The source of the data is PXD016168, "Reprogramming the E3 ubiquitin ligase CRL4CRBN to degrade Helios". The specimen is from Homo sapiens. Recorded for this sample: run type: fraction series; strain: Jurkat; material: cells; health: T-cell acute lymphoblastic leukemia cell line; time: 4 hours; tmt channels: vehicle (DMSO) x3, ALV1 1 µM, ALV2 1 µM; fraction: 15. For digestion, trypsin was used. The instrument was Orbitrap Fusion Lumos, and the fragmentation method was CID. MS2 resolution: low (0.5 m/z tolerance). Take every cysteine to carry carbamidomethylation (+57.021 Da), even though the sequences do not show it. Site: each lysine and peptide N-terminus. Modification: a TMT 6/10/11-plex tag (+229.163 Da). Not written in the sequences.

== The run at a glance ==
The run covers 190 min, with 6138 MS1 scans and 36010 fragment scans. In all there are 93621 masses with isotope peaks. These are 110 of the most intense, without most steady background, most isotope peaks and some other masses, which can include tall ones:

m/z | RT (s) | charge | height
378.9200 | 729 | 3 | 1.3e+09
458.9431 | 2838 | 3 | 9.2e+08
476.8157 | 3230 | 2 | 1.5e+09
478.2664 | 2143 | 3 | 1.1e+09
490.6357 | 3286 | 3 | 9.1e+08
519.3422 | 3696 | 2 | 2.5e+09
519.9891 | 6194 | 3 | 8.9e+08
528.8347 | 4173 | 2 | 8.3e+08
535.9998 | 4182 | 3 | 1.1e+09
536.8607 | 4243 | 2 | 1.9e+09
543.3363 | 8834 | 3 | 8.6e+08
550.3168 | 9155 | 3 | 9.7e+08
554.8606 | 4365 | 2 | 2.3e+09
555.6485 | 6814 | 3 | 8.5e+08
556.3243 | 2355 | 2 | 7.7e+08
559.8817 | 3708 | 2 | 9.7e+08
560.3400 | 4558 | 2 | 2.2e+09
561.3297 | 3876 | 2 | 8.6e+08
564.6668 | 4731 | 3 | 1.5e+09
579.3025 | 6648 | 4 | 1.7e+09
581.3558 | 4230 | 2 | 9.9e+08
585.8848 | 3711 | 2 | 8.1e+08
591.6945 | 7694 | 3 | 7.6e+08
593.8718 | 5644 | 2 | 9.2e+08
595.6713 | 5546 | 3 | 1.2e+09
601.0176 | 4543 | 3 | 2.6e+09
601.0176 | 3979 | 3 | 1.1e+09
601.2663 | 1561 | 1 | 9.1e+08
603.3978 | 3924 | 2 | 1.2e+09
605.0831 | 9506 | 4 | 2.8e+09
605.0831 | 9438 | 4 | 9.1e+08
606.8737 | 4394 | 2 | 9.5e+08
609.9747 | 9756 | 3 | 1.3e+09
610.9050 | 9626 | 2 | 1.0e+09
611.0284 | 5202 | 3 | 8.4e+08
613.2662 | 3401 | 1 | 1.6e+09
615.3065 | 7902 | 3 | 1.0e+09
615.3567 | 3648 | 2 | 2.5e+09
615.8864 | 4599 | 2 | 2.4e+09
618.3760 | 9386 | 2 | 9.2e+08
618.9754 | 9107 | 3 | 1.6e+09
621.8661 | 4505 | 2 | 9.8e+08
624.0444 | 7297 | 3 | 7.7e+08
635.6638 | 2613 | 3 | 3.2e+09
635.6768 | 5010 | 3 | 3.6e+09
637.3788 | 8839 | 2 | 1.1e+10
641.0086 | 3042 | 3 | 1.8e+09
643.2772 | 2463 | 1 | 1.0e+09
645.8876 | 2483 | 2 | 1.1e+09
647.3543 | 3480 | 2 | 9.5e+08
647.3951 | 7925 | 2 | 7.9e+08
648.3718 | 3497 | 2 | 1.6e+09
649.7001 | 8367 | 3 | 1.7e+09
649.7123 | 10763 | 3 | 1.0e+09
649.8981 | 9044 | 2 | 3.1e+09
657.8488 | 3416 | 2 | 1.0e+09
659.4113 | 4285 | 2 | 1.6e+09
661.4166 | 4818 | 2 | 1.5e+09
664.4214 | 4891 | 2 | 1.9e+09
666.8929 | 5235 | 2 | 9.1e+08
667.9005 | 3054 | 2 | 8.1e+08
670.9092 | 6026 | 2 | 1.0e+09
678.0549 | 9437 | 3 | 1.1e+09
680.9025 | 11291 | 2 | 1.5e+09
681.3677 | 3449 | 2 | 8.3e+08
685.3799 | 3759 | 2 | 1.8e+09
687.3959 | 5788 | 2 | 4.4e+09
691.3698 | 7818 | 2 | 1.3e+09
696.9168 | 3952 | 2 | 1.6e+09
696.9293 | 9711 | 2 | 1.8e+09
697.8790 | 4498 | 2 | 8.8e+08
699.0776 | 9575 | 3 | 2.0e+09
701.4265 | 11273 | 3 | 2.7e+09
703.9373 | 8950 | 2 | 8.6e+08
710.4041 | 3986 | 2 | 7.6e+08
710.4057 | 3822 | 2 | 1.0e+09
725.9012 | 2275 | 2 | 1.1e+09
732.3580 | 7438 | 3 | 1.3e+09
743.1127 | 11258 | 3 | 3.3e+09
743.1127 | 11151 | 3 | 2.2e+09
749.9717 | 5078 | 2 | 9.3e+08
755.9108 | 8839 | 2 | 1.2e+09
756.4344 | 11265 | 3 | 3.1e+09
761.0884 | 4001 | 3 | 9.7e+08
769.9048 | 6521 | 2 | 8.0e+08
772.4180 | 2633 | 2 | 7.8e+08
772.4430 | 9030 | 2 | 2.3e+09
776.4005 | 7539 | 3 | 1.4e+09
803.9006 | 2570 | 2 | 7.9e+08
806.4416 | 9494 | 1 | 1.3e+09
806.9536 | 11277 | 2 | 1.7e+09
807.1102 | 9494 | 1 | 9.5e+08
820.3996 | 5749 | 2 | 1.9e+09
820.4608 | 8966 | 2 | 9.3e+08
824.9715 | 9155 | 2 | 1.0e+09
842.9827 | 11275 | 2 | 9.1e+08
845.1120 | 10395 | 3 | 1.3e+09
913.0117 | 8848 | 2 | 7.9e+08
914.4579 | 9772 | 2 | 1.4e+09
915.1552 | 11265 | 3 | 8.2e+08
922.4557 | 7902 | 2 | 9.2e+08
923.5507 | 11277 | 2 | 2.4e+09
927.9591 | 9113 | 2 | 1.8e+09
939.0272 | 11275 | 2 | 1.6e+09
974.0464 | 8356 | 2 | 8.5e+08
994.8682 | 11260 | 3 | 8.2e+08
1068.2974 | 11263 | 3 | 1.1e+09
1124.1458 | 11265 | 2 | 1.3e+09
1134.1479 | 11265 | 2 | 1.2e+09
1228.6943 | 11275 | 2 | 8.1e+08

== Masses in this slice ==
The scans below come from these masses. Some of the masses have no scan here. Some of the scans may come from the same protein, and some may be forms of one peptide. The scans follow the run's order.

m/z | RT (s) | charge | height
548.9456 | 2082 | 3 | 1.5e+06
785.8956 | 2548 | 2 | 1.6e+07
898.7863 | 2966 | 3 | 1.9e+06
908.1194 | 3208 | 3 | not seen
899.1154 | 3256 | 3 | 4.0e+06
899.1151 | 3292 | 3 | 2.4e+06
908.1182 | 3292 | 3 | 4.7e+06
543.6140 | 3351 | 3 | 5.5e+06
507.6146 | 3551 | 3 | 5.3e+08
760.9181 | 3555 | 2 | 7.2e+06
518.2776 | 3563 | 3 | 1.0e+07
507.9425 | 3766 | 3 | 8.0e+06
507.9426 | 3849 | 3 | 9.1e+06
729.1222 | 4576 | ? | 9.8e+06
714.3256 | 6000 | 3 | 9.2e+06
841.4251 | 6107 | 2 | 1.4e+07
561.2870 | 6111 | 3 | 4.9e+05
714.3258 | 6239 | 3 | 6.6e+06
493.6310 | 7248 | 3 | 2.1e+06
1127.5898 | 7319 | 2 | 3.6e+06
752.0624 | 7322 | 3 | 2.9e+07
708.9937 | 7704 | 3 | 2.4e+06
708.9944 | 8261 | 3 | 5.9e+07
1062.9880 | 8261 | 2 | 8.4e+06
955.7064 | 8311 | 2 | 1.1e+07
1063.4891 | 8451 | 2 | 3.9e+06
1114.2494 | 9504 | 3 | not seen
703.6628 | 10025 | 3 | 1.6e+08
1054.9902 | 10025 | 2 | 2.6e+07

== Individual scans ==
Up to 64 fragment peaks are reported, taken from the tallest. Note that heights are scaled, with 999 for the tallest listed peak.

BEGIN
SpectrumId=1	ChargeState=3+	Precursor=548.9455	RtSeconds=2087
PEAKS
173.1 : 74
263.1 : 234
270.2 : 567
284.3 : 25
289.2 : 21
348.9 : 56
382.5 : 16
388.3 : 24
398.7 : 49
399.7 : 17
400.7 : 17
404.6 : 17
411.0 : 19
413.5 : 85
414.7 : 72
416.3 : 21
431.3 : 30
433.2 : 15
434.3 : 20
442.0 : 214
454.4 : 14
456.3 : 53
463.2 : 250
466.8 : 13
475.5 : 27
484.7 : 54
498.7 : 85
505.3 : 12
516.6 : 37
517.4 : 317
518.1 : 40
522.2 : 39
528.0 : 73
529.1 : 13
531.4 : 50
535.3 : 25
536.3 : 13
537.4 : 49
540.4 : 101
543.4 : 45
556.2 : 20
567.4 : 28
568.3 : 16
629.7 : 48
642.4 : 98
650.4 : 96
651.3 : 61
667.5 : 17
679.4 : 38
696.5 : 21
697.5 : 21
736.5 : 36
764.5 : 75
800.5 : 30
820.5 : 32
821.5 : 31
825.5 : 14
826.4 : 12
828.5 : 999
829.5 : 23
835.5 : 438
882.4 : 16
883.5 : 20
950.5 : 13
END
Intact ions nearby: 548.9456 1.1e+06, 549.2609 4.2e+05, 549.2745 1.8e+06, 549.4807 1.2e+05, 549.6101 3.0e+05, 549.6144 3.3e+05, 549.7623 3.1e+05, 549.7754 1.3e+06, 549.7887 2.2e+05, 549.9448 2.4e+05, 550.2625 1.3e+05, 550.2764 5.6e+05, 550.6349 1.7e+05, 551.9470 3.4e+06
Fragment ions:
ion	m/z
y2 +NR	289.2
y3 +V	388.3
y4 +M(ox)	535.3
y5 +D	650.4
y7 +GL	820.5
y8++ +E	475.5
b3 +HSL	567.4
b3++	284.3
b4 +E	696.5
b5++ +E	413.5
b6 +G	882.4
b6++	442.0
b7++ +L	498.7
y4-H2O	517.4
Suggested sequence: HSLEEGLDM(ox)VNR
Certainty: 0.99
From: PABIR family member 2 (PABIR2, Q7Z309)

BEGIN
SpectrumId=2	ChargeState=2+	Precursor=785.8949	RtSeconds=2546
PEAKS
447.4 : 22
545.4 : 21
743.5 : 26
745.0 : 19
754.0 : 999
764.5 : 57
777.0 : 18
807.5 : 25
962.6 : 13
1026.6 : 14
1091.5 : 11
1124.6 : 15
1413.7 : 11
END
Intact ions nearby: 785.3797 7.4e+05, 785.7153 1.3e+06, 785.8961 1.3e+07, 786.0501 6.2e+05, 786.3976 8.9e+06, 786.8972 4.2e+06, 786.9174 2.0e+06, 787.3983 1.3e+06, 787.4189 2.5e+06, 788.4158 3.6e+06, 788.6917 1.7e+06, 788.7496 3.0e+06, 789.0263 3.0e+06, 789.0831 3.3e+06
Fragment ions:
ion	m/z
y2 +AK	447.4
y5 +TSE	764.5
b2 +WE	545.4
b4 +M(ox)D	807.5
b7 +TSE	1124.6
Suggested sequence: WEM(ox)DTSEAK
Certainty: 0.90
From: YLP motif-containing protein 1 (YLPM1, P49750)

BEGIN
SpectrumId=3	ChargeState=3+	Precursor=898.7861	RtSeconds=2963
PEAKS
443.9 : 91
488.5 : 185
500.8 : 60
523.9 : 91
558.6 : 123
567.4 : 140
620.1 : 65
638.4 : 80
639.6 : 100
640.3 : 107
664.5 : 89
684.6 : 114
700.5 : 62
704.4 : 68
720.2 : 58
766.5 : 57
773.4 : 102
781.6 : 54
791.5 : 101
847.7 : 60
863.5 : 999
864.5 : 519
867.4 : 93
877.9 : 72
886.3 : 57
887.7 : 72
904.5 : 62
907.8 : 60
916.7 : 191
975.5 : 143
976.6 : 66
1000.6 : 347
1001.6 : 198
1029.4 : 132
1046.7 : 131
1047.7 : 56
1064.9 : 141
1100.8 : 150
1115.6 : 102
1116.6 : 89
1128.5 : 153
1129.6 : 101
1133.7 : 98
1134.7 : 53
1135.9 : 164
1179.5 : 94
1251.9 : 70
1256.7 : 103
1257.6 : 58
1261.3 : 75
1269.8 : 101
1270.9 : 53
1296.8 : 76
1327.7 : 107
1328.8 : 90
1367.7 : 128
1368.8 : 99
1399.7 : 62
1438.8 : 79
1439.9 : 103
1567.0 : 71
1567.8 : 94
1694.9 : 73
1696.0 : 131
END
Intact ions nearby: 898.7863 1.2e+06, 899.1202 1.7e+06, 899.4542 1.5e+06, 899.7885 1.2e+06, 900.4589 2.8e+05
Fragment ions:
ion	m/z
y5	567.4
y6 +A	638.4
y7 +Q	766.5
y8 +P	863.5
y9 +H	1000.6
y9++	500.8
y10 +Q	1128.5
y11 +Q	1256.7
y12 +A	1327.7
y12++	664.5
y14++ +YA	781.6
b5	704.4
b6 +S	791.5
b7 +L	904.5
b8 +A	975.5
b8++	488.5
b9 +A	1046.7
b9++	523.9
b10 +S	1133.7
b11 +Y	1296.8
b12 +A	1367.7
b12++	684.6
b13 +A	1438.8
b13++	720.2
b14 +Q	1567.0
b15 +Q	1694.9
b16++ +H	916.7
b18++ +PQ	1029.4
b19++ +A	1064.9
b21++ +AA	1135.9
b22++ +S	1179.5
b6-H2O	773.4
b10-H2O	1115.6
y8 M+1	864.5
b8 M+1	976.6
y9 M+1	1001.6
b9 M+1	1047.7
y10 M+1	1129.6
b10 M+1	1134.7
y11 M+1	1257.6
y12 M+1	1328.8
b12 M+1	1368.8
Suggested sequence: TQSSASLAASYAAQQHPQAAASYR
Certainty: 0.99
From: RNA-binding protein 14 (RBM14, Q96PK6)

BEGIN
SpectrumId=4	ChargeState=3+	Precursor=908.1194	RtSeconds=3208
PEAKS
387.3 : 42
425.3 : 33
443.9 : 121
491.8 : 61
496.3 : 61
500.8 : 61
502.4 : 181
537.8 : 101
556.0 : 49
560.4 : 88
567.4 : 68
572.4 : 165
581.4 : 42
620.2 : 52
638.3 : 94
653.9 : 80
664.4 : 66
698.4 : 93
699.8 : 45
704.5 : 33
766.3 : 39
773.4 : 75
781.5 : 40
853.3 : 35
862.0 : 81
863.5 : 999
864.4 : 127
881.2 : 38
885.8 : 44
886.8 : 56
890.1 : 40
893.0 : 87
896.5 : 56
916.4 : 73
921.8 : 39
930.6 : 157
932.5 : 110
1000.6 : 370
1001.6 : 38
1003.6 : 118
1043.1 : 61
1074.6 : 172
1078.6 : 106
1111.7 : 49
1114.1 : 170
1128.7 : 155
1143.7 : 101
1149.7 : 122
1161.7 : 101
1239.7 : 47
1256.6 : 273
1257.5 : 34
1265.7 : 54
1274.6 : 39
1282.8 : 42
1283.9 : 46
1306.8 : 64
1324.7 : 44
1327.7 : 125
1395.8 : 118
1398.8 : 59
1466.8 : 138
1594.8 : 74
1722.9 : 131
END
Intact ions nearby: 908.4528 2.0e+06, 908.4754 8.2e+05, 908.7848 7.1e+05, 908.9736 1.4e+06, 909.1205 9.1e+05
Fragment ions:
ion	m/z
y3 +SYR	425.3
y4 +A	496.3
y5 +A	567.4
y6 +A	638.3
y7 +Q	766.3
y8 +P	863.5
y9 +H	1000.6
y9++	500.8
y10 +Q	1128.7
y11 +Q	1256.6
y12 +A	1327.7
y12++	664.4
y13 +A	1398.8
y13++	699.8
y14++ +Y	781.5
b5	704.5
b7 +S(fo)L	932.5
b8 +A	1003.6
b8++	502.4
b9 +A	1074.6
b9++	537.8
b10 +S	1161.7
b11 +Y	1324.7
b12 +A	1395.8
b12++	698.4
b13 +A	1466.8
b14 +Q	1594.8
b15 +Q	1722.9
b15++	862.0
b16++ +H	930.6
b18++ +PQ	1043.1
b19++ +A	1078.6
b20++ +A	1114.1
b21++ +A	1149.7
y10-NH3	1111.7
y11-NH3	1239.7
b10-H2O	1143.7
b11-H2O	1306.8
b23-H2O++	1265.7
y8 M+1	864.4
y9 M+1	1001.6
y11 M+1	1257.5
Suggested sequence: TQSSAS(fo)LAASYAAQQHPQAAASYR
Certainty: 0.50
Could also be: TQS(fo)SASLAASYAAQQHPQAAASYR (prob. 0.15); TQSS(fo)ASLAASYAAQQHPQAAASYR (prob. 0.10); T(fo)QSSASLAASYAAQQHPQAAASYR (prob. 0.10)
Localization is not certain.
From: RNA-binding protein 14 (RBM14, Q96PK6), if the peptide is right

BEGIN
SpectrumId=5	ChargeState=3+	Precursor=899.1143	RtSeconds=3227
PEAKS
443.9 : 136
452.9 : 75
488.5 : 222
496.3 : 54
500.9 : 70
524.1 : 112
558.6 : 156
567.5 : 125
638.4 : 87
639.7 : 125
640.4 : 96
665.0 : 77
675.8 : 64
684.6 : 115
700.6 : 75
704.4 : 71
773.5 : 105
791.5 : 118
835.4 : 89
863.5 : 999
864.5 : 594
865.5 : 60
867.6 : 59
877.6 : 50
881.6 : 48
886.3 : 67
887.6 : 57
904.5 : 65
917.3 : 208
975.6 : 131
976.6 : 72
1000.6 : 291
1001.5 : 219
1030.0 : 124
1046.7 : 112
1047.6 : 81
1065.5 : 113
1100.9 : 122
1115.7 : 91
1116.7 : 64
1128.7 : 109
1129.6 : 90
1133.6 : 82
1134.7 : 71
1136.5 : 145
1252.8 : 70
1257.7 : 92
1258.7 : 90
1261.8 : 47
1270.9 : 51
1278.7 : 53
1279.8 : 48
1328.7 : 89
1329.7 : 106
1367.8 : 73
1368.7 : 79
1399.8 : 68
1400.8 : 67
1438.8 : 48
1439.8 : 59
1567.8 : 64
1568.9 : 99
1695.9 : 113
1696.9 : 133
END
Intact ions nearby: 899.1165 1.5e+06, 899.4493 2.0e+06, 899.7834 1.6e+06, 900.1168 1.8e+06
Relative to scan 3, the neutral mass is about 0.98 Da heavier. Shared peaks include that scan's b12++, b13, y5, y6, y8, y9, y9++ and y10.
Fragment ions:
ion	m/z
y4	496.3
y5 +A	567.5
y6 +A	638.4
y8 +PQ	863.5
y9 +H	1000.6
y9++	500.9
y10 +Q	1128.7
y11 +Q(deam)	1257.7
y12 +A	1328.7
y13 +A	1399.8
y13++	700.6
b5	704.4
b6 +S	791.5
b7 +L	904.5
b8 +A	975.6
b8++	488.5
b9 +A	1046.7
b9++	524.1
b10 +S	1133.6
b12 +YA	1367.8
b12++	684.6
b13 +A	1438.8
b14 +Q(deam)	1567.8
b15 +Q	1695.9
b16++ +H	917.3
b18++ +PQ	1030.0
b19++ +A	1065.5
b20++ +A	1100.9
b21++ +A	1136.5
b10-H2O	1115.7
b11-H2O	1278.7
y8 M+1	864.5
b8 M+1	976.6
y9 M+1	1001.5
b9 M+1	1047.6
y10 M+1	1129.6
b10 M+1	1134.7
y11 M+1	1258.7
y13 M+1	1400.8
b15 M+1	1696.9
Suggested sequence: TQSSASLAASYAAQ(deam)QHPQAAASYR
Certainty: 0.65
Could also be: TQSSASLAASYAAQQ(deam)HPQAAASYR (prob. 0.30)
Localization is not certain.
From: RNA-binding protein 14 (RBM14, Q96PK6)

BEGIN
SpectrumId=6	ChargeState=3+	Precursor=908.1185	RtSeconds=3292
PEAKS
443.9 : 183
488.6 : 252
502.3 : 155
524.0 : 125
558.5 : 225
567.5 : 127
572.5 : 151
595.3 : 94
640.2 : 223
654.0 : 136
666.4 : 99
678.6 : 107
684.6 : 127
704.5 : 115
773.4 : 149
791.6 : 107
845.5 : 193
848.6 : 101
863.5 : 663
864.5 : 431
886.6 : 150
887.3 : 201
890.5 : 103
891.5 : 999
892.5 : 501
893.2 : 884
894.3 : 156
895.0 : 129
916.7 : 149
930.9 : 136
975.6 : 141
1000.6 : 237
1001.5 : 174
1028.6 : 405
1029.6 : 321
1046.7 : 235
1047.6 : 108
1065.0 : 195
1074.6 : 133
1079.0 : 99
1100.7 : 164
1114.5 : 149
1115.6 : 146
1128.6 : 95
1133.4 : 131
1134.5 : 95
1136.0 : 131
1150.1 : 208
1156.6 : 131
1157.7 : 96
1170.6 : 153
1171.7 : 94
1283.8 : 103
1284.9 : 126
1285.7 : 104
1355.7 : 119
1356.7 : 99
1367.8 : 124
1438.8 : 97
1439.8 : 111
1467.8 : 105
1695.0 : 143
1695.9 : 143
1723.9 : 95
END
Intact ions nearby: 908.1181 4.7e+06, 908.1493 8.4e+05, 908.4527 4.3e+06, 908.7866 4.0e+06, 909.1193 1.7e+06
Relative to scan 3, this peptide measures about 28.00 Da heavier. Shared peaks include that scan's b9, b12, b12++, b13, b15, b16++, b19++ and b21++. Shifted by that mass: scan 3's y5 to 595.3, y6 to 666.4, y8 to 891.5, y9 to 1028.6, y10 to 1156.6.
Fragment ions:
ion	m/z
y5	595.3
y6 +A	666.4
y8 +PQ	891.5
y9 +H	1028.6
y10 +Q	1156.6
y11 +Q	1284.9
y12 +A	1355.7
y12++	678.6
b5	704.5
b6 +S	791.6
b8 +LA	975.6
b9 +A	1046.7
b12 +SYA	1367.8
b12++	684.6
b13 +A	1438.8
b15 +QQ	1695.0
b16++ +H	916.7
b19++ +PQA	1065.0
b21++ +AA	1136.0
b6-H2O	773.4
b7-H2O	886.6
y8 M+1	892.5
y9 M+1	1029.6
b9 M+1	1047.6
y10 M+1	1157.7
y11 M+1	1285.7
y12 M+1	1356.7
b15 M+1	1695.9
Suggested sequence: TQSSASLAASYAAQQHPQAAAS(fo)YR
Certainty: 0.80
From: RNA-binding protein 14 (RBM14, Q96PK6), if the peptide is right

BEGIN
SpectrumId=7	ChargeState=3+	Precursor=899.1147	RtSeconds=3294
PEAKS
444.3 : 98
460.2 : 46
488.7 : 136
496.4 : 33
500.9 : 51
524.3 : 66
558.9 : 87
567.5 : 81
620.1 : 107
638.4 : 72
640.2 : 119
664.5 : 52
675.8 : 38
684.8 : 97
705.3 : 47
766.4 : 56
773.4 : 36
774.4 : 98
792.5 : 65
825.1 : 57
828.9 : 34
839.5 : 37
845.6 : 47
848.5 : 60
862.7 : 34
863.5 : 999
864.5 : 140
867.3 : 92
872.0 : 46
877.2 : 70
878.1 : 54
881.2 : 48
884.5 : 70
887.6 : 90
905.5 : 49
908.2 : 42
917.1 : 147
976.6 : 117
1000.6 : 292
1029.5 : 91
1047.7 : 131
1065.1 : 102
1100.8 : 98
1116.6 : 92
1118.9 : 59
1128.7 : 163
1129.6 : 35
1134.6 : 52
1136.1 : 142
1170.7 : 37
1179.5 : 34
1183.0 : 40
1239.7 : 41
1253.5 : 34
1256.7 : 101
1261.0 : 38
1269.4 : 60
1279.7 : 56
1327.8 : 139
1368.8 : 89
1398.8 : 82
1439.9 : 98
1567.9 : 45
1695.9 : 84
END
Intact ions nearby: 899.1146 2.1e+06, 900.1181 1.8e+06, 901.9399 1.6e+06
Relative to scan 3, this peptide measures about 0.99 Da heavier. The peaks in common include scan 3's y6, y7, y8, y9, y9++, y10, y11 and y12.
Fragment ions:
ion	m/z
y4	496.4
y5 +A	567.5
y6 +A	638.4
y7 +Q	766.4
y8 +P	863.5
y9 +H	1000.6
y9++	500.9
y10 +Q	1128.7
y11 +Q	1256.7
y12 +A	1327.8
y13 +A	1398.8
y15++ +SY	825.1
y22++	1118.9
b2 +TQ(deam)	460.2
b6	792.5
b7 +L	905.5
b8 +A	976.6
b9 +A	1047.7
b10 +S	1134.6
b12 +YA	1368.8
b12++	684.8
b13 +A	1439.9
b14 +Q	1567.9
b15 +Q	1695.9
b15++	848.5
b16++ +H	917.1
b18++ +PQ	1029.5
b19++ +A	1065.1
b20++ +A	1100.8
b21++ +A	1136.1
y8-H2O	845.6
y11-NH3	1239.7
b6-H2O	774.4
b10-H2O	1116.6
b11-H2O	1279.7
b15-H2O++	839.5
b16-H2O++	908.2
b22-H2O++	1170.7
y8 M+1	864.5
y10 M+1	1129.6
Suggested sequence: TQ(deam)SSASLAASYAAQQHPQAAASYR
Certainty: 0.95
From: RNA-binding protein 14 (RBM14, Q96PK6)

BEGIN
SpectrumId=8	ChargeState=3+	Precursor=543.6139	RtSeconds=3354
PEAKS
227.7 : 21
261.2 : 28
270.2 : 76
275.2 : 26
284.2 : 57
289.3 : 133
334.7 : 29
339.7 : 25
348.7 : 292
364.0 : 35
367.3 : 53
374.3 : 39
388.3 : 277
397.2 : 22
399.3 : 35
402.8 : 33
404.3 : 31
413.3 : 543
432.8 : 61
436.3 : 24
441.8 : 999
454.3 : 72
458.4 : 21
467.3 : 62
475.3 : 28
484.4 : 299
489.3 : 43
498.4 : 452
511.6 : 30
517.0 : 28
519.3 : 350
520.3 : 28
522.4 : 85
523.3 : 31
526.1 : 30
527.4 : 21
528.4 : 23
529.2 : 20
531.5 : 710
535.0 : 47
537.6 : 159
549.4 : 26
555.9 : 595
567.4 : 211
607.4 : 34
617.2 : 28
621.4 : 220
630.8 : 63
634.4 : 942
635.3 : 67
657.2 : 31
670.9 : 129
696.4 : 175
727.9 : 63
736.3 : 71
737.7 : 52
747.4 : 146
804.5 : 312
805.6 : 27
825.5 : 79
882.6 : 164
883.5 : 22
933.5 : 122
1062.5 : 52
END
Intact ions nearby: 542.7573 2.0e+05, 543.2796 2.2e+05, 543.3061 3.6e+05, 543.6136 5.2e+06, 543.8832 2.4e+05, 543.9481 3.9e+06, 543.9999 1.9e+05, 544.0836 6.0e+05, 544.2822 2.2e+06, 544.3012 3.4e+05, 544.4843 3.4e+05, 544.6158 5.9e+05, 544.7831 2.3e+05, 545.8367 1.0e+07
Relative to scan 1, this peptide measures about 15.99 Da lighter. Recurring here: scan 1's b3++, b4, b5++, b6, b6++, b7++, y2 and y3. Moved by the same mass, divided by the ion's charge: scan 1's y4 to 519.3, y5 to 634.4, y7 to 804.5, y8++ to 467.3.
Fragment ions:
ion	m/z
y2 +NR	289.3
y3 +V	388.3
y4 +M	519.3
y5 +D	634.4
y6 +L	747.4
y6++	374.3
y7 +G	804.5
y7++	402.8
y8 +E	933.5
y8++	467.3
y9 +E	1062.5
y9++	531.5
b1 +H	367.3
b2 +S	454.3
b2++	227.7
b3 +L	567.4
b3++	284.2
b4 +E	696.4
b4++	348.7
b5 +E	825.5
b5++	413.3
b6 +G	882.6
b6++	441.8
b7++ +L	498.4
b8++ +D	555.9
b9++ +M	621.4
b10++ +V	670.9
b11++ +N	727.9
b2-H2O	436.3
b3-H2O	549.4
precursor-H2O+++	537.6
y4 M+1	520.3
y5 M+1	635.3
y7 M+1	805.6
b6 M+1	883.5
Suggested sequence: HSLEEGLDMVNR
Certainty: 0.99
From: PABIR family member 2 (PABIR2, Q7Z309)

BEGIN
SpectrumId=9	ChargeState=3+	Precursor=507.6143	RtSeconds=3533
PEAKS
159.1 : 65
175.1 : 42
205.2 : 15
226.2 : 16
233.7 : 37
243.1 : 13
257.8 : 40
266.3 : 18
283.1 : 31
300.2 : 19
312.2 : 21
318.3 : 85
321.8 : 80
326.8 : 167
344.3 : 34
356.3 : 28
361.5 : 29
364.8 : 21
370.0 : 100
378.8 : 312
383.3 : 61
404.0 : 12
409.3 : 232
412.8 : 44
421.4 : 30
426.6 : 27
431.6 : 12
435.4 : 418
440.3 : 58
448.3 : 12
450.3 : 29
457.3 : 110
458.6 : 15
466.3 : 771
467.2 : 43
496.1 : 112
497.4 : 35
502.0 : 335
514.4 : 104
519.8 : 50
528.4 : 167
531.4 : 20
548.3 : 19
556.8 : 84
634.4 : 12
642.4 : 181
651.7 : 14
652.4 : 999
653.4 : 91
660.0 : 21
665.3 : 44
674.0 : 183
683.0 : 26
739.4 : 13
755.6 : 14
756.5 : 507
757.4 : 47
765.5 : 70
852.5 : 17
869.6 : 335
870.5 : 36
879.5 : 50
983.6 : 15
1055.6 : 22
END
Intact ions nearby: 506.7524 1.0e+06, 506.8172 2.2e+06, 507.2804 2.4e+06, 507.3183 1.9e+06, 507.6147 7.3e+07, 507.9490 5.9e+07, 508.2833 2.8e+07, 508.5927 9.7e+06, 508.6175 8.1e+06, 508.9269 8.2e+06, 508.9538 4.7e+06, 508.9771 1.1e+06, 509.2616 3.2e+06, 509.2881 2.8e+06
Fragment ions:
ion	m/z
y1 +R	175.1
y2 +H	312.2
y3 +P	409.3
y4 +G	466.3
y4++	233.7
y5 +W	652.4
y5++	326.8
y6 +L	765.5
y6++	383.3
y7 +N	879.5
b1 +N	344.3
b2 +L	457.3
b3 +G	514.4
b4 +Q	642.4
b4++	321.8
b5 +N	756.5
b5++	378.8
b6 +L	869.6
b6++	435.4
b7 +W	1055.6
b7++	528.4
b8++ +G	556.8
b10++ +PH	674.0
b5-H2O++	370.0
precursor-H2O+++	502.0
W immonium	159.1
y4 M+1	467.2
y5 M+1	653.4
b5 M+1	757.4
b6 M+1	870.5
Suggested sequence: NLGQNLWGPHR
Certainty: 0.99
From: Protein RCC2 (RCC2, Q9P258)

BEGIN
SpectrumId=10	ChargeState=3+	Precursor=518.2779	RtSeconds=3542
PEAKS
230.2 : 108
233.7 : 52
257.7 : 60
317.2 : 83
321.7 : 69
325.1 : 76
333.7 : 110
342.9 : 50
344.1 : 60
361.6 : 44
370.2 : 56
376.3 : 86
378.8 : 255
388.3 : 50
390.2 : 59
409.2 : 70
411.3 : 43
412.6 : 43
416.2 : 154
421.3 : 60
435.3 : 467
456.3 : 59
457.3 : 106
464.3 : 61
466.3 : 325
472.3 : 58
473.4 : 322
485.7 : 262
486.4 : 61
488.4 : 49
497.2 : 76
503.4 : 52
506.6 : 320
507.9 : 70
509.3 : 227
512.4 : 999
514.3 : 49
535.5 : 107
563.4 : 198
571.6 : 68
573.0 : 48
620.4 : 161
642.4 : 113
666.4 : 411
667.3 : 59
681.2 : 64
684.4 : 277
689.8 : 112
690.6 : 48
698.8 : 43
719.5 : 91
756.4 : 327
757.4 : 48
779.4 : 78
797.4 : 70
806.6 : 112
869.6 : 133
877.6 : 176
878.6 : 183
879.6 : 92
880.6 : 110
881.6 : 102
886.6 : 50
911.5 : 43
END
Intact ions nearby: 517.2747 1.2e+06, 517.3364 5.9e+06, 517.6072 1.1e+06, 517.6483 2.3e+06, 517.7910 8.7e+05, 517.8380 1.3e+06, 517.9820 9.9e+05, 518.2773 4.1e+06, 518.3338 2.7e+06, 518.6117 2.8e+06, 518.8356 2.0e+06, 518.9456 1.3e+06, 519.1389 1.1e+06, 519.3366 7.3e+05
Against scan 9, this peptide measures about 31.99 Da heavier. Recurring here: scan 9's b3, b4, b5, b5++, b6, b6++, y3 and y4. Shifted by that mass, divided by the ion's charge: scan 9's b8++ to 573.0, b10++ to 689.8, y5 to 684.4, y5++ to 342.9, y6 to 797.4.
Fragment ions:
ion	m/z
y3 +PHR	409.2
y4 +G	466.3
y5 +W(diox)	684.4
y5++	342.9
y6 +L	797.4
y7 +N	911.5
y7++	456.3
b2 +NL	457.3
b3 +G	514.3
b4 +Q	642.4
b5 +N	756.4
b5++	378.8
b6 +L	869.6
b6++	435.3
b8++ +W(diox)G	573.0
b10++ +PH	689.8
b7-H2O++	535.5
a3	486.4
precursor-H2O+++	512.4
b5 M+1	757.4
Suggested sequence: NLGQNLW(diox)GPHR
Certainty: 0.90
From: Protein RCC2 (RCC2, Q9P258)

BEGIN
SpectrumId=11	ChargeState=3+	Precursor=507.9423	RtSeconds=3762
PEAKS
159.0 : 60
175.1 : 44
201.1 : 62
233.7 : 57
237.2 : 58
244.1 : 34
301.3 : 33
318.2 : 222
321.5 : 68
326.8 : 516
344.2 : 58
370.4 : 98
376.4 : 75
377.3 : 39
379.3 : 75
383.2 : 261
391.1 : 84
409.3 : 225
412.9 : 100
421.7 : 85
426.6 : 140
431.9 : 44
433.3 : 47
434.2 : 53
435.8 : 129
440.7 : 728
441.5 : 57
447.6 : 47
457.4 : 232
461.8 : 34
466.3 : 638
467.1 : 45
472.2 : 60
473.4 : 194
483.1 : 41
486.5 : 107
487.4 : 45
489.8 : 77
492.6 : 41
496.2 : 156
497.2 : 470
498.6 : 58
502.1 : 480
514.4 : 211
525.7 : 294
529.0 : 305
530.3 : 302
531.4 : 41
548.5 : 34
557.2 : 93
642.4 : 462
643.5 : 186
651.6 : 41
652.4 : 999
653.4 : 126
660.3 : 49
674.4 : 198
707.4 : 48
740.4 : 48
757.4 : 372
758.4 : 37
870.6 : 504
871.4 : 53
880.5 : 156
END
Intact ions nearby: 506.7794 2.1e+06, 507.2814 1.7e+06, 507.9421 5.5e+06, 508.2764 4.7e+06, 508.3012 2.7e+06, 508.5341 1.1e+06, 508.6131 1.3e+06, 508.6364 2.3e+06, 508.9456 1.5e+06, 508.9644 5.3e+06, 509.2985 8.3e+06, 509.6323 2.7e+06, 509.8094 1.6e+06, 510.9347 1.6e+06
Against scan 9, the neutral mass is about 0.98 Da heavier. Recurring here: scan 9's b10++, y1, y3, y4, y4++, y5, y5++ and y6++.
Fragment ions:
ion	m/z
y1 +R	175.1
y3 +PH	409.3
y4 +G	466.3
y4++	233.7
y5 +W	652.4
y5++	326.8
y6++ +L	383.2
y7 +N(deam)	880.5
y7++	440.7
b1 +N	344.2
b2 +L	457.4
b3 +G	514.4
b4 +Q	642.4
b5 +N(deam)	757.4
b5++	379.3
b6 +L	870.6
b6++	435.8
b7++ +W	529.0
b8++ +G	557.2
b10++ +PH	674.4
b5-H2O++	370.4
precursor-H2O+++	502.1
y4 M+1	467.1
b4 M+1	643.5
y5 M+1	653.4
b5 M+1	758.4
b6 M+1	871.4
Suggested sequence: NLGQN(deam)LWGPHR
Certainty: 0.99
From: Protein RCC2 (RCC2, Q9P258)

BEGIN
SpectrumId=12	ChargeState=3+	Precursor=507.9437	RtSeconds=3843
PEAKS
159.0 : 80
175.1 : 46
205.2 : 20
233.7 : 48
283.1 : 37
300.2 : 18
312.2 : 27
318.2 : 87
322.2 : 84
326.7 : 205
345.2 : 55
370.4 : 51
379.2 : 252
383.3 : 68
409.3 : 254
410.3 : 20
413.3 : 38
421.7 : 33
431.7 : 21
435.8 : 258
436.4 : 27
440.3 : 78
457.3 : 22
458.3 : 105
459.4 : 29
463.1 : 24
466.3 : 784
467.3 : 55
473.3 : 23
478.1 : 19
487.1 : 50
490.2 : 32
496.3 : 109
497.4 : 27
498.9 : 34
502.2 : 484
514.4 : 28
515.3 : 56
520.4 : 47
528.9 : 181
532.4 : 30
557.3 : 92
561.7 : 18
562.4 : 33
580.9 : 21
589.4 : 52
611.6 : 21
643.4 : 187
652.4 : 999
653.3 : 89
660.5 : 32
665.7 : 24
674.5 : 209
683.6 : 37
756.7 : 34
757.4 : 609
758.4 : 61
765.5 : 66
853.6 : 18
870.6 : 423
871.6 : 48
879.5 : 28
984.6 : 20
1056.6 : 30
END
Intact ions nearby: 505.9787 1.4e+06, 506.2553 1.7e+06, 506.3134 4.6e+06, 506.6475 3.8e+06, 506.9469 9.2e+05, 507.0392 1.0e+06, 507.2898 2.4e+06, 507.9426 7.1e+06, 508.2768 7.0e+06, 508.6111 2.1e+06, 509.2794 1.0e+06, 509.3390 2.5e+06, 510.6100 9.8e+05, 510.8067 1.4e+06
The same precursor as scan 11. A modification may sit on another residue here, which would move the fragments between the two sites. The peaks in common include that scan's b10++, y1, y3, y4, y4++, y5, y5++ and y6++.
Fragment ions:
ion	m/z
y1 +R	175.1
y2 +H	312.2
y3 +P	409.3
y3++	205.2
y4 +G	466.3
y4++	233.7
y5 +W	652.4
y5++	326.7
y6 +L	765.5
y6++	383.3
y7 +N	879.5
y10++ +LGQ	589.4
b1 +N(deam)	345.2
b2 +L	458.3
b3 +G	515.3
b4 +Q	643.4
b4++	322.2
b5 +N	757.4
b5++	379.2
b6 +L	870.6
b6++	435.8
b7 +W	1056.6
b7++	528.9
b8++ +G	557.3
b10++ +PH	674.5
precursor-H2O+++	502.2
W immonium	159.0
y3 M+1	410.3
b2 M+1	459.4
y4 M+1	467.3
y5 M+1	653.3
b5 M+1	758.4
b6 M+1	871.6
Suggested sequence: N(deam)LGQNLWGPHR
Certainty: 0.99
From: Protein RCC2 (RCC2, Q9P258)

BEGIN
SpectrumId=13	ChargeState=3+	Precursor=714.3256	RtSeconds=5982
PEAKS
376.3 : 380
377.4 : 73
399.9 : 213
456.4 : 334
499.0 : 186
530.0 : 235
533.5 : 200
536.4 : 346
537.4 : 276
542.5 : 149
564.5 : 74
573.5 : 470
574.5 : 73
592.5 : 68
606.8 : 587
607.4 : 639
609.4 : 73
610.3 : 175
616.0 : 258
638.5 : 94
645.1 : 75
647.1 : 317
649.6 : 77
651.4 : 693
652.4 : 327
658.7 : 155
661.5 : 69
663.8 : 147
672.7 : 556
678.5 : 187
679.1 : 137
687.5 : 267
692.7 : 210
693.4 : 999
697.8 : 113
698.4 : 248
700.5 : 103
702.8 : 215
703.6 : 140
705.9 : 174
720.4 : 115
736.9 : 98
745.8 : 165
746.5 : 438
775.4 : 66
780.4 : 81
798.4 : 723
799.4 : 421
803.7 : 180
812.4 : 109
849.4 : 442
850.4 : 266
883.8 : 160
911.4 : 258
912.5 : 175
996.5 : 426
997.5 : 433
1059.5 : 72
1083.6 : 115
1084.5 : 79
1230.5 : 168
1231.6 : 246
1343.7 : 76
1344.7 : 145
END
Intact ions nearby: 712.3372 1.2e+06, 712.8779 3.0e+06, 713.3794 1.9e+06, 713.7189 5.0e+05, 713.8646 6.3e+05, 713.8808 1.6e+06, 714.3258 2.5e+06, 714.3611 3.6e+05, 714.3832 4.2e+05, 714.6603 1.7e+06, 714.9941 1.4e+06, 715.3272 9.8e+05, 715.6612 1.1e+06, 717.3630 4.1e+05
Fragment ions:
ion	m/z
y1 +K	376.3
y2 +C	536.4
y3 +D	651.4
y4 +M(ox)	798.4
y4++	399.9
y5 +I	911.4
y5++	456.4
y6++ +M(ox)	530.0
y7++ +S	573.5
y8++ +F	647.1
y11++ +GAE	775.4
b4	649.6
b5 +A	720.4
b6 +E	849.4
b7 +F	996.5
b7++	499.0
b8 +S	1083.6
b8++	542.5
b9 +M(ox)	1230.5
b9++	616.0
b10 +I	1343.7
b10++	672.7
b11++ +M(ox)	745.8
b12++ +D	803.7
b13++ +C	883.8
y4-H2O	780.4
b8-H2O++	533.5
b9-H2O++	606.8
b11-H2O++	736.9
y1 M+1	377.4
y3 M+1	652.4
y4 M+1	799.4
b6 M+1	850.4
y5 M+1	912.5
b8 M+1	1084.5
Suggested sequence: MACGAEFSM(ox)IM(ox)DCK
Certainty: 0.99
From: Protein RCC2 (RCC2, Q9P258)

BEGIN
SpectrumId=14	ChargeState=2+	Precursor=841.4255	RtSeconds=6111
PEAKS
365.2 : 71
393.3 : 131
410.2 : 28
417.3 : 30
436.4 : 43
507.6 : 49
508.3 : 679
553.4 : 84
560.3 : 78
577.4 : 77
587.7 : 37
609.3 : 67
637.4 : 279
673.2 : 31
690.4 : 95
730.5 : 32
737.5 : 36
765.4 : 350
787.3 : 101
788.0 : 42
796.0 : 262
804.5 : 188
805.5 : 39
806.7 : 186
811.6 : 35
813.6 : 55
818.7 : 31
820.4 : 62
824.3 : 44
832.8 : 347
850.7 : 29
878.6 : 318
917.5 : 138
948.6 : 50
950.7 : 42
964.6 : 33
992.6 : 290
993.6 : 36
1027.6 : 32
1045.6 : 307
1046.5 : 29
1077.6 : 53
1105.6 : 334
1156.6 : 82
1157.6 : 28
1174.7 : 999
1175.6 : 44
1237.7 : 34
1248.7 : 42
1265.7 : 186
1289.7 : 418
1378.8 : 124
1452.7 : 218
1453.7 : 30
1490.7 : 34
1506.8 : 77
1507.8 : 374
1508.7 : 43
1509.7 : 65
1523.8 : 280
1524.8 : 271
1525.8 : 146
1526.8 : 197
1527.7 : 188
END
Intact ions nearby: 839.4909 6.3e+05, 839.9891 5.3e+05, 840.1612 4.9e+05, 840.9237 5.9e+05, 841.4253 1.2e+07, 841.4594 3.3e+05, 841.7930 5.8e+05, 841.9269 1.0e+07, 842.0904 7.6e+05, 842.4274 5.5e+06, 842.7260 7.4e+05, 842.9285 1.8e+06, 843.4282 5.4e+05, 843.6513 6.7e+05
Fragment ions:
ion	m/z
y3 +LER	417.3
y4 +C	577.4
y5 +L	690.4
y6 +N	804.5
y7 +L	917.5
y8 +Q	1045.6
y9 +E	1174.7
y10 +D	1289.7
b1 +Y	393.3
b2 +D	508.3
b3 +E	637.4
b4 +Q	765.4
b5 +L	878.6
b6 +N	992.6
b7 +L	1105.6
b8 +C	1265.7
b9 +L	1378.8
b10 +E	1507.8
y4-NH3	560.3
y8-H2O	1027.6
y9-H2O	1156.6
b8-NH3	1248.7
b10-NH3	1490.7
a1	365.2
a3	609.3
a4	737.5
a6	964.6
a7	1077.6
a8	1237.7
precursor-H2O++	832.8
y6 M+1	805.5
b6 M+1	993.6
y8 M+1	1046.5
y9 M+1	1175.6
b10 M+1	1508.7
Suggested sequence: YDEQLNLCLER
Certainty: 0.99
From: Polycomb group RING finger protein 1 (PCGF1, Q9BSM1)

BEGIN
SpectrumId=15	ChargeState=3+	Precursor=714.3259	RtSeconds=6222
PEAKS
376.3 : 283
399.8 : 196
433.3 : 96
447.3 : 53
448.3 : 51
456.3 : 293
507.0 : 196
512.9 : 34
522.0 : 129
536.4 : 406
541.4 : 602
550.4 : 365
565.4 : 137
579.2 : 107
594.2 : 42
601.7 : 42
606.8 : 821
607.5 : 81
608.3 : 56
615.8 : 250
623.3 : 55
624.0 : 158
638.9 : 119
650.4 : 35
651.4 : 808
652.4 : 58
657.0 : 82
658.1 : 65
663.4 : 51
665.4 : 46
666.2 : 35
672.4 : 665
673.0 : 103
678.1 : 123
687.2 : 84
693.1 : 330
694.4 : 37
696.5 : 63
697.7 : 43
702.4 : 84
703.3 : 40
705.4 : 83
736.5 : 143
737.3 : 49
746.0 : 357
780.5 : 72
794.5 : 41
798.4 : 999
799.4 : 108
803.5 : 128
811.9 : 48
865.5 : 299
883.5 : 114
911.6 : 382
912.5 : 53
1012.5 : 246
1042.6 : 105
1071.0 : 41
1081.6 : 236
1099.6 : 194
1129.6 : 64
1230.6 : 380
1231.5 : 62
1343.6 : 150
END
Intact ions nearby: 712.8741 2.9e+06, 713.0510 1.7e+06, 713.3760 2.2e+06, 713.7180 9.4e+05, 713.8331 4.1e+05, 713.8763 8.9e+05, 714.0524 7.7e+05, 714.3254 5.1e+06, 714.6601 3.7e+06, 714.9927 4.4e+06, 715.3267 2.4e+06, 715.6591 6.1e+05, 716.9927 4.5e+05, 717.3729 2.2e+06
The same precursor as scan 13, but 4 min later. A modification may sit on another residue here, which would move the fragments between the two sites. The peaks in common include scan 13's b12++, y1, y2, y3, y4, y4++, y5 and y5++.
Fragment ions:
ion	m/z
y1 +K	376.3
y2 +C	536.4
y3 +D	651.4
y4 +M(ox)	798.4
y4++	399.8
y5 +I	911.6
y5++	456.3
y6 +M	1042.6
y6++	522.0
y7 +S	1129.6
y7++	565.4
y8++ +F	638.9
b4	665.4
b5 +A	736.5
b6 +E	865.5
b6++	433.3
b7 +F	1012.5
b7++	507.0
b8 +S	1099.6
b8++	550.4
b9 +M	1230.6
b9++	615.8
b10 +I	1343.6
b10++	672.4
b11++ +M(ox)	746.0
b12++ +D	803.5
y4-H2O	780.5
y9-H2O++	694.4
b8-H2O	1081.6
b8-H2O++	541.4
b9-H2O++	606.8
b10-H2O++	663.4
b12-H2O++	794.5
y3 M+1	652.4
b5 M+1	737.3
y4 M+1	799.4
y5 M+1	912.5
b9 M+1	1231.5
Suggested sequence: M(ox)ACGAEFSMIM(ox)DCK
Certainty: 0.99
From: Protein RCC2 (RCC2, Q9P258)

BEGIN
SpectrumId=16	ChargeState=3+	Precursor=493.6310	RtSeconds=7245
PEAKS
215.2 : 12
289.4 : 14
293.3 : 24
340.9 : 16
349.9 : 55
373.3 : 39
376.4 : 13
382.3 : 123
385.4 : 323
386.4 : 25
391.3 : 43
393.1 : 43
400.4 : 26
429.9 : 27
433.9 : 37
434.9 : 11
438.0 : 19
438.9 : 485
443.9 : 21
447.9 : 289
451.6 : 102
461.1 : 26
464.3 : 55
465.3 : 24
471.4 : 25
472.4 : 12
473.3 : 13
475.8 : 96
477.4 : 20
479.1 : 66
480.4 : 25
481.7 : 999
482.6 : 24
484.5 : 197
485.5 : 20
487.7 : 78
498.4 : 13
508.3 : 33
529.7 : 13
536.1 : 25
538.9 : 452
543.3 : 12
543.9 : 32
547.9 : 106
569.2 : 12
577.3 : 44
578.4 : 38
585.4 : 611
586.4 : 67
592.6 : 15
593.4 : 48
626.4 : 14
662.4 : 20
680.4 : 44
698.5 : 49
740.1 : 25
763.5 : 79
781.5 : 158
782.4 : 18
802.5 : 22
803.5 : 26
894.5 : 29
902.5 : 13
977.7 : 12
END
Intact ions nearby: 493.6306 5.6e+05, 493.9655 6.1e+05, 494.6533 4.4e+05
Fragment ions:
ion	m/z
y3 +PLR	385.4
y4 +V	484.5
y5 +T	585.4
y5++	293.3
y6 +I	698.5
y6++	349.9
y7++ +T	400.4
y8++ +S	443.9
b3 +TYV	593.4
b4 +S	680.4
b5 +T	781.5
b6 +I	894.5
b6++	447.9
b8++ +TV	547.9
b4-H2O	662.4
b5-H2O	763.5
b5-H2O++	382.3
b6-H2O++	438.9
b8-H2O++	538.9
y3 M+1	386.4
y4 M+1	485.5
y5 M+1	586.4
b5 M+1	782.4
Suggested sequence: TYVSTITVPLR
Certainty: 0.99
From: E3 ubiquitin-protein ligase RNF6 (RNF6, Q9Y252)

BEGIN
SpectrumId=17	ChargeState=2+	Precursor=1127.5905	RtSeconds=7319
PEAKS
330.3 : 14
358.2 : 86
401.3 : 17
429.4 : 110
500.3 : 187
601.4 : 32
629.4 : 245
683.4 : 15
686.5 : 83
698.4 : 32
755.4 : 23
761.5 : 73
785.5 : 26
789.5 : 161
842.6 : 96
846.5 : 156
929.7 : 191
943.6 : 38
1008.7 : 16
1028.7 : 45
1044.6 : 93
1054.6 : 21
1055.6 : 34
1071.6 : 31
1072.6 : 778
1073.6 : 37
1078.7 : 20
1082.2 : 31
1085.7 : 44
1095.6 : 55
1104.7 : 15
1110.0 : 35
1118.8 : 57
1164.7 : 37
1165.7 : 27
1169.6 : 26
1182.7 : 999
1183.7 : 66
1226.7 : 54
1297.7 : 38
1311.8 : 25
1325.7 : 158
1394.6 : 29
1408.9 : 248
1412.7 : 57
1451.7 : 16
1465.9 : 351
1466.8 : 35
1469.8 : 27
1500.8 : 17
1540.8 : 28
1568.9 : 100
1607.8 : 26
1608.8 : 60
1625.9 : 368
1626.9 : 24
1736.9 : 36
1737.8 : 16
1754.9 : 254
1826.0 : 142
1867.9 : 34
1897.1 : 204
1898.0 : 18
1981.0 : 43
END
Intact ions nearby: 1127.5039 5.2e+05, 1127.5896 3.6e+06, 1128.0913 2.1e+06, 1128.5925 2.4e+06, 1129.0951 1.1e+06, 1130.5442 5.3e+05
Fragment ions:
ion	m/z
y6	686.5
y7 +V	785.5
y8 +G	842.6
y9 +S	929.7
y10 +V	1028.7
y11 +G	1085.7
y12 +P	1182.7
y13 +E	1311.8
y14 +P	1408.9
y15 +G	1465.9
y16 +C	1625.9
y18 +AE	1826.0
y19 +A	1897.1
b1 +Q	358.2
b2 +A	429.4
b5 +AEC	789.5
b6 +G	846.5
b7 +P	943.6
b8 +E	1072.6
b9 +P	1169.6
b10 +G	1226.7
b11 +V	1325.7
b12 +S	1412.7
b13 +G	1469.8
b14 +V	1568.9
b17 +GEL	1867.9
b18 +I	1981.0
y12-H2O	1164.7
b8-H2O	1054.6
b8-NH3	1055.6
b12-H2O	1394.6
b13-H2O	1451.7
a1	330.3
a2	401.3
a4	601.4
a5	761.5
a8	1044.6
a11	1297.7
a14	1540.8
b3 or y4	500.3
b4 or y5	629.4
y17 or b16	1754.9
precursor-H2O++	1118.8
b8 M+1	1073.6
y12 M+1	1183.7
y15 M+1	1466.8
y16 M+1	1626.9
y19 M+1	1898.0
Suggested sequence: QAAECGPEPGVSGVGELIVR
Certainty: 0.99
From: Retinol dehydrogenase 14 (RDH14, Q9HBH5)

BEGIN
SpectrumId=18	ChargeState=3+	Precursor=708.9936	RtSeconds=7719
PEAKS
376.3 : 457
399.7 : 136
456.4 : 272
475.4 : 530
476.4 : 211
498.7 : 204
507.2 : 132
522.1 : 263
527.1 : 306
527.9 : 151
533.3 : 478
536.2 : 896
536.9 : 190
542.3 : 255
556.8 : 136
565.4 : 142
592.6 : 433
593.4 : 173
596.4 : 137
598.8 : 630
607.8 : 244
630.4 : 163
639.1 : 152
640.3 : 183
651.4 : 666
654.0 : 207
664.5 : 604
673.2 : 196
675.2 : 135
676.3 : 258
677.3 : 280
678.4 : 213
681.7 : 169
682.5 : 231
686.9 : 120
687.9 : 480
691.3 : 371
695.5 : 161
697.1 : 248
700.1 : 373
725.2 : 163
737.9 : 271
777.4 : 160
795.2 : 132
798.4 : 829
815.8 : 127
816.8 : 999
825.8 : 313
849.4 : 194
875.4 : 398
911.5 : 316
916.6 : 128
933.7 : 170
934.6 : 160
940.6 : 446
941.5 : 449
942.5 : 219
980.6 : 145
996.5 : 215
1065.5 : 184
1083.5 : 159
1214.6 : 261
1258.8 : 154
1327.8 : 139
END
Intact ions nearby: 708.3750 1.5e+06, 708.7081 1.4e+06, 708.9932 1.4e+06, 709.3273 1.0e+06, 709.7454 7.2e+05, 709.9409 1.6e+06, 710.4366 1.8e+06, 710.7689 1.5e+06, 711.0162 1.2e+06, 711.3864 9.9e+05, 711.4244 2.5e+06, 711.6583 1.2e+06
Against scan 13, the neutral mass is about 16.00 Da lighter. Shared peaks include that scan's b8, b8++, y1, y2, y3, y4, y5 and y5++. Shifted by that mass, divided by the ion's charge: that scan's b9 to 1214.6, b9++ to 607.8, b10 to 1327.8, b10++ to 664.5, b11++ to 737.9.
Fragment ions:
ion	m/z
y1 +K	376.3
y2 +C	536.2
y3 +D	651.4
y4 +M(ox)	798.4
y5 +I	911.5
y5++	456.4
y7++ +SM	565.4
y8++ +F	639.1
b6	849.4
b7 +F	996.5
b8 +S	1083.5
b8++	542.3
b9 +M	1214.6
b9++	607.8
b10 +I	1327.8
b10++	664.5
b11++ +M(ox)	737.9
b13++ +DC	875.4
b8-H2O	1065.5
b8-H2O++	533.3
b9-H2O++	598.8
Suggested sequence: MACGAEFSMIM(ox)DCK
Certainty: 0.99
From: Protein RCC2 (RCC2, Q9P258)

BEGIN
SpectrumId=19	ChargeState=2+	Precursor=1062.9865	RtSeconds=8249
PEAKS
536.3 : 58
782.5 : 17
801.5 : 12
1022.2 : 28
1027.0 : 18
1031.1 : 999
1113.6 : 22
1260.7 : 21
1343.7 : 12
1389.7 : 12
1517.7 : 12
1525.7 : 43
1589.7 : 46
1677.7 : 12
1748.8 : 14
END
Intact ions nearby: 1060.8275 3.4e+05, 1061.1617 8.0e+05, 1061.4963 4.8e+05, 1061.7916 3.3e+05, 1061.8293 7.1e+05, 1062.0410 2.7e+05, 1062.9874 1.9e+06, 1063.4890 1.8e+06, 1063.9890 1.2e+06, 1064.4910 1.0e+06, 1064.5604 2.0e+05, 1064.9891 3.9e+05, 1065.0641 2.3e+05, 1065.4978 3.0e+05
Against scan 13, this peptide measures about 16.00 Da lighter. Recurring here: that scan's b10 and y2. Shifted by that mass: scan 13's y4 to 782.5.
Fragment ions:
ion	m/z
y2 +CK	536.3
y4 +MD	782.5
y7 +SMI	1113.6
y8 +F	1260.7
y9 +E	1389.7
y12 +CGA	1677.7
y13 +A	1748.8
b10	1343.7
b12 +MD	1589.7
Suggested sequence: M(ox)ACGAEFSMIMDCK
Certainty: 0.90
From: Protein RCC2 (RCC2, Q9P258)

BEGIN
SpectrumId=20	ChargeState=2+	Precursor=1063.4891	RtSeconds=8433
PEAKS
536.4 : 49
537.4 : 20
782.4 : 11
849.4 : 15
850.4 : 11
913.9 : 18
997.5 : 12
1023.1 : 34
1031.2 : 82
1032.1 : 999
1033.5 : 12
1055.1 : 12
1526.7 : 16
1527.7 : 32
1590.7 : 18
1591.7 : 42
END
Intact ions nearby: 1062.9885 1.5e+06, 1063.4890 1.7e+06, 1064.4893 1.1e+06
Fragment ions:
ion	m/z
y2 +CK	536.4
y4 +MD	782.4
b6	849.4
y2 M+1	537.4
Suggested sequence: MACGAEFSM(ox)IMDCK via the M+1 peak
Certainty: 0.50
Could also be: M(ox)ACGAEFSMIMDCK via the M+1 peak (prob. 0.05)
Localization is not certain.
From: Protein RCC2 (RCC2, Q9P258), if the peptide is right

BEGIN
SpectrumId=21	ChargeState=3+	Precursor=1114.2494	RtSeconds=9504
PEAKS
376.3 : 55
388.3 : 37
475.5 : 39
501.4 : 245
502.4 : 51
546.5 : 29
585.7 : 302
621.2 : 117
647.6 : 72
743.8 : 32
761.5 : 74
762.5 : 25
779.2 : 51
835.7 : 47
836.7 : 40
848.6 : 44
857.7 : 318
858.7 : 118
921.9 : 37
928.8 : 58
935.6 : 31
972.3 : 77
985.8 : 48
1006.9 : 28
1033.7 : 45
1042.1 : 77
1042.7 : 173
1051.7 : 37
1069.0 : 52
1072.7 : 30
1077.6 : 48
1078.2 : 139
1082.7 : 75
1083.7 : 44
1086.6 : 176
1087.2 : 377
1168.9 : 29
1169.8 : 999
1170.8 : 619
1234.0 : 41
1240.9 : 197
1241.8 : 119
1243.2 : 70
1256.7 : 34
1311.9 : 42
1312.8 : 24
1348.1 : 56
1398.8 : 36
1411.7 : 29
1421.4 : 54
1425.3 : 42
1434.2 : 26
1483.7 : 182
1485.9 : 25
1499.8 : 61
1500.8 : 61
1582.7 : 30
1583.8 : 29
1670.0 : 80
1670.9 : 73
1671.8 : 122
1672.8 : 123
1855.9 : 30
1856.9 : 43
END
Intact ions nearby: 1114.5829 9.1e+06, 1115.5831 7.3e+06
Fragment ions:
ion	m/z
y1 +K	376.3
y2 +V	475.5
y3 +A	546.5
y4 +T	647.6
y6 +PI	857.7
y8 +SQ	1072.7
y9 +P	1169.8
y10 +A	1240.9
y10++	621.2
y11 +A	1311.9
y13 +SS	1485.9
y17++	921.9
b2 +SA	388.3
b3 +L	501.4
b5 +PY	761.5
b6 +S	848.6
b7 +S	935.6
b8 +F	1082.7
b10 +SS	1256.7
b12 +DQ	1499.8
b14 +GL	1670.0
b14++	835.7
b16 +GE	1855.9
b17++ +S	972.3
b28++	1483.7
b19-H2O++	1042.1
y9++ or b9++	585.7
b20++ or y20++	1086.6
b3 M+1	502.4
b5 M+1	762.5
y6 M+1	858.7
b8 M+1	1083.7
y9 M+1	1170.8
y10 M+1	1241.8
y11 M+1	1312.8
b12 M+1	1500.8
b14 M+1	1670.9
Suggested sequence: SALPYSSFSSDQGLGESSAAPSQPITAVK
Certainty: 0.99
From: YLP motif-containing protein 1 (YLPM1, P49750)

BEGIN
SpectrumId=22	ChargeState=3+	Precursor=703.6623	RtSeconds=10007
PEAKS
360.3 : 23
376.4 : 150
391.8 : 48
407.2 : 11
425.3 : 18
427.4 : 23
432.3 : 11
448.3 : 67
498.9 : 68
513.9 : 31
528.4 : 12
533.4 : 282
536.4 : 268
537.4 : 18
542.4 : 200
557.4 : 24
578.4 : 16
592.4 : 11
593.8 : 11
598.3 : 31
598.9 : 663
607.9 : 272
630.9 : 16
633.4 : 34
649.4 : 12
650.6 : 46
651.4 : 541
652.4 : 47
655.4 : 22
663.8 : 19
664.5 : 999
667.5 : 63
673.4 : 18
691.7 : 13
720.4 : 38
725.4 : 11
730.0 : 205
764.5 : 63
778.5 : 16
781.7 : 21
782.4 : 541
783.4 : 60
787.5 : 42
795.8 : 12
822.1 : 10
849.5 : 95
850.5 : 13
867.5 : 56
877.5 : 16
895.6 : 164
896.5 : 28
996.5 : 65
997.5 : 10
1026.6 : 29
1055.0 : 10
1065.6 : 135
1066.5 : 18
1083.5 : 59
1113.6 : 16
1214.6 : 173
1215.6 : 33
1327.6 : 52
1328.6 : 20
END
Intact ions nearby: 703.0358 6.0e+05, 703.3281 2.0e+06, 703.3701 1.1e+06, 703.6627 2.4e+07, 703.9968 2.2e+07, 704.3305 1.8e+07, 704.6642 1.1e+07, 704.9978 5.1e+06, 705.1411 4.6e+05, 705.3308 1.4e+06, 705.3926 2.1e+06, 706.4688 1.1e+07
Against scan 19, the neutral mass is about 15.99 Da lighter. The peaks in common include scan 19's y2, y4 and y7. Shifted by that mass: that scan's b10 to 1327.6.
Fragment ions:
ion	m/z
y1 +K	376.4
y2 +C	536.4
y3 +D	651.4
y4 +M	782.4
y4++	391.8
y5 +I	895.6
y5++	448.3
y6 +M	1026.6
y6++	513.9
y7 +S	1113.6
y7++	557.4
b2 +MA	432.3
b3 +C	592.4
b5 +GA	720.4
b6 +E	849.5
b7 +F	996.5
b7++	498.9
b8 +S	1083.5
b8++	542.4
b9 +M	1214.6
b9++	607.9
b10 +I	1327.6
b10++	664.5
b11++ +M	730.0
b12++ +D	787.5
b13++ +C	867.5
y3-H2O	633.4
y4-H2O	764.5
b8-H2O	1065.6
b8-H2O++	533.4
b9-H2O++	598.9
b10-H2O++	655.4
y2 M+1	537.4
y3 M+1	652.4
y4 M+1	783.4
b6 M+1	850.5
y5 M+1	896.5
b7 M+1	997.5
b8-H2O M+1	1066.5
b9 M+1	1215.6
b10 M+1	1328.6
Suggested sequence: MACGAEFSMIMDCK
Certainty: 0.99
From: Protein RCC2 (RCC2, Q9P258)

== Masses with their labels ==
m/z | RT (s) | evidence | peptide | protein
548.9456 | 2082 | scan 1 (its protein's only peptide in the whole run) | HSLEEGLDM(ox)VNR | PABIR2 (rests on one peptide)
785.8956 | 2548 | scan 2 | WEM(ox)DTSEAK | YLPM1
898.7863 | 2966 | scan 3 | TQSSASLAASYAAQQHPQAAASYR | RBM14
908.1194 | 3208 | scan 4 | TQSSAS(fo)LAASYAAQQHPQAAASYR (only a guess) | RBM14, if the peptide is right
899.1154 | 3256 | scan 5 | TQSSASLAASYAAQ(deam)QHPQAAASYR (site uncertain) | RBM14
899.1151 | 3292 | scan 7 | TQ(deam)SSASLAASYAAQQHPQAAASYR | RBM14
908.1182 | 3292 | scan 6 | TQSSASLAASYAAQQHPQAAAS(fo)YR (uncertain) | RBM14, if the peptide is right
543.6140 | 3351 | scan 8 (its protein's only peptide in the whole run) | HSLEEGLDMVNR | PABIR2 (rests on one peptide)
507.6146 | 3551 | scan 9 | NLGQNLWGPHR | RCC2
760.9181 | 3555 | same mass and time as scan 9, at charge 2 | NLGQNLWGPHR | RCC2
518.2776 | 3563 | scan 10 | NLGQNLW(diox)GPHR | RCC2
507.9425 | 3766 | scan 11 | NLGQN(deam)LWGPHR | RCC2
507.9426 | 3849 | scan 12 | N(deam)LGQNLWGPHR | RCC2
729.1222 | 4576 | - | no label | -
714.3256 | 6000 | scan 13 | MACGAEFSM(ox)IM(ox)DCK | RCC2
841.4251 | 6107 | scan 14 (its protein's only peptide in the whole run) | YDEQLNLCLER | PCGF1 (rests on one peptide)
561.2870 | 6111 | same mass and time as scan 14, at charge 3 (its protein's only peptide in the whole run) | YDEQLNLCLER | PCGF1 (rests on one peptide)
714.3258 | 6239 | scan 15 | M(ox)ACGAEFSMIM(ox)DCK | RCC2
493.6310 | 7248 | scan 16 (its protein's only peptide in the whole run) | TYVSTITVPLR | RNF6 (rests on one peptide)
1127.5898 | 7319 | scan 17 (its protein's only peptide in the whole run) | QAAECGPEPGVSGVGELIVR | RDH14 (rests on one peptide)
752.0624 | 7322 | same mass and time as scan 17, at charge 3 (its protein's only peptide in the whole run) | QAAECGPEPGVSGVGELIVR | RDH14 (rests on one peptide)
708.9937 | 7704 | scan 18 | MACGAEFSMIM(ox)DCK | RCC2
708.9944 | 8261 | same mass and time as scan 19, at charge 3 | M(ox)ACGAEFSMIMDCK | RCC2
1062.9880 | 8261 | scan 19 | M(ox)ACGAEFSMIMDCK | RCC2
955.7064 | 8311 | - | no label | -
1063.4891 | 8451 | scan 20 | MACGAEFSM(ox)IMDCK via the M+1 peak (uncertain) | RCC2, if the peptide is right
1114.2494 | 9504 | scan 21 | SALPYSSFSSDQGLGESSAAPSQPITAVK | YLPM1
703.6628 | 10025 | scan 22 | MACGAEFSMIMDCK | RCC2
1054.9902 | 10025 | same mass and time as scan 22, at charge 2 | MACGAEFSMIMDCK | RCC2

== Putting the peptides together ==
- Scans 2 and 21: 2 peptides of YLP motif-containing protein 1 (YLPM1, P49750). These scans cover residues 707-735 and 2045-2053 of its 2146 residues.
- Scans 9, 10, 11, 12, 13, 15, 18, 19 and 22: 2 peptides of Protein RCC2 (RCC2, Q9P258). These scans cover residues 131-141 and 259-272 of its 522 residues. Scan 20 may belong here too.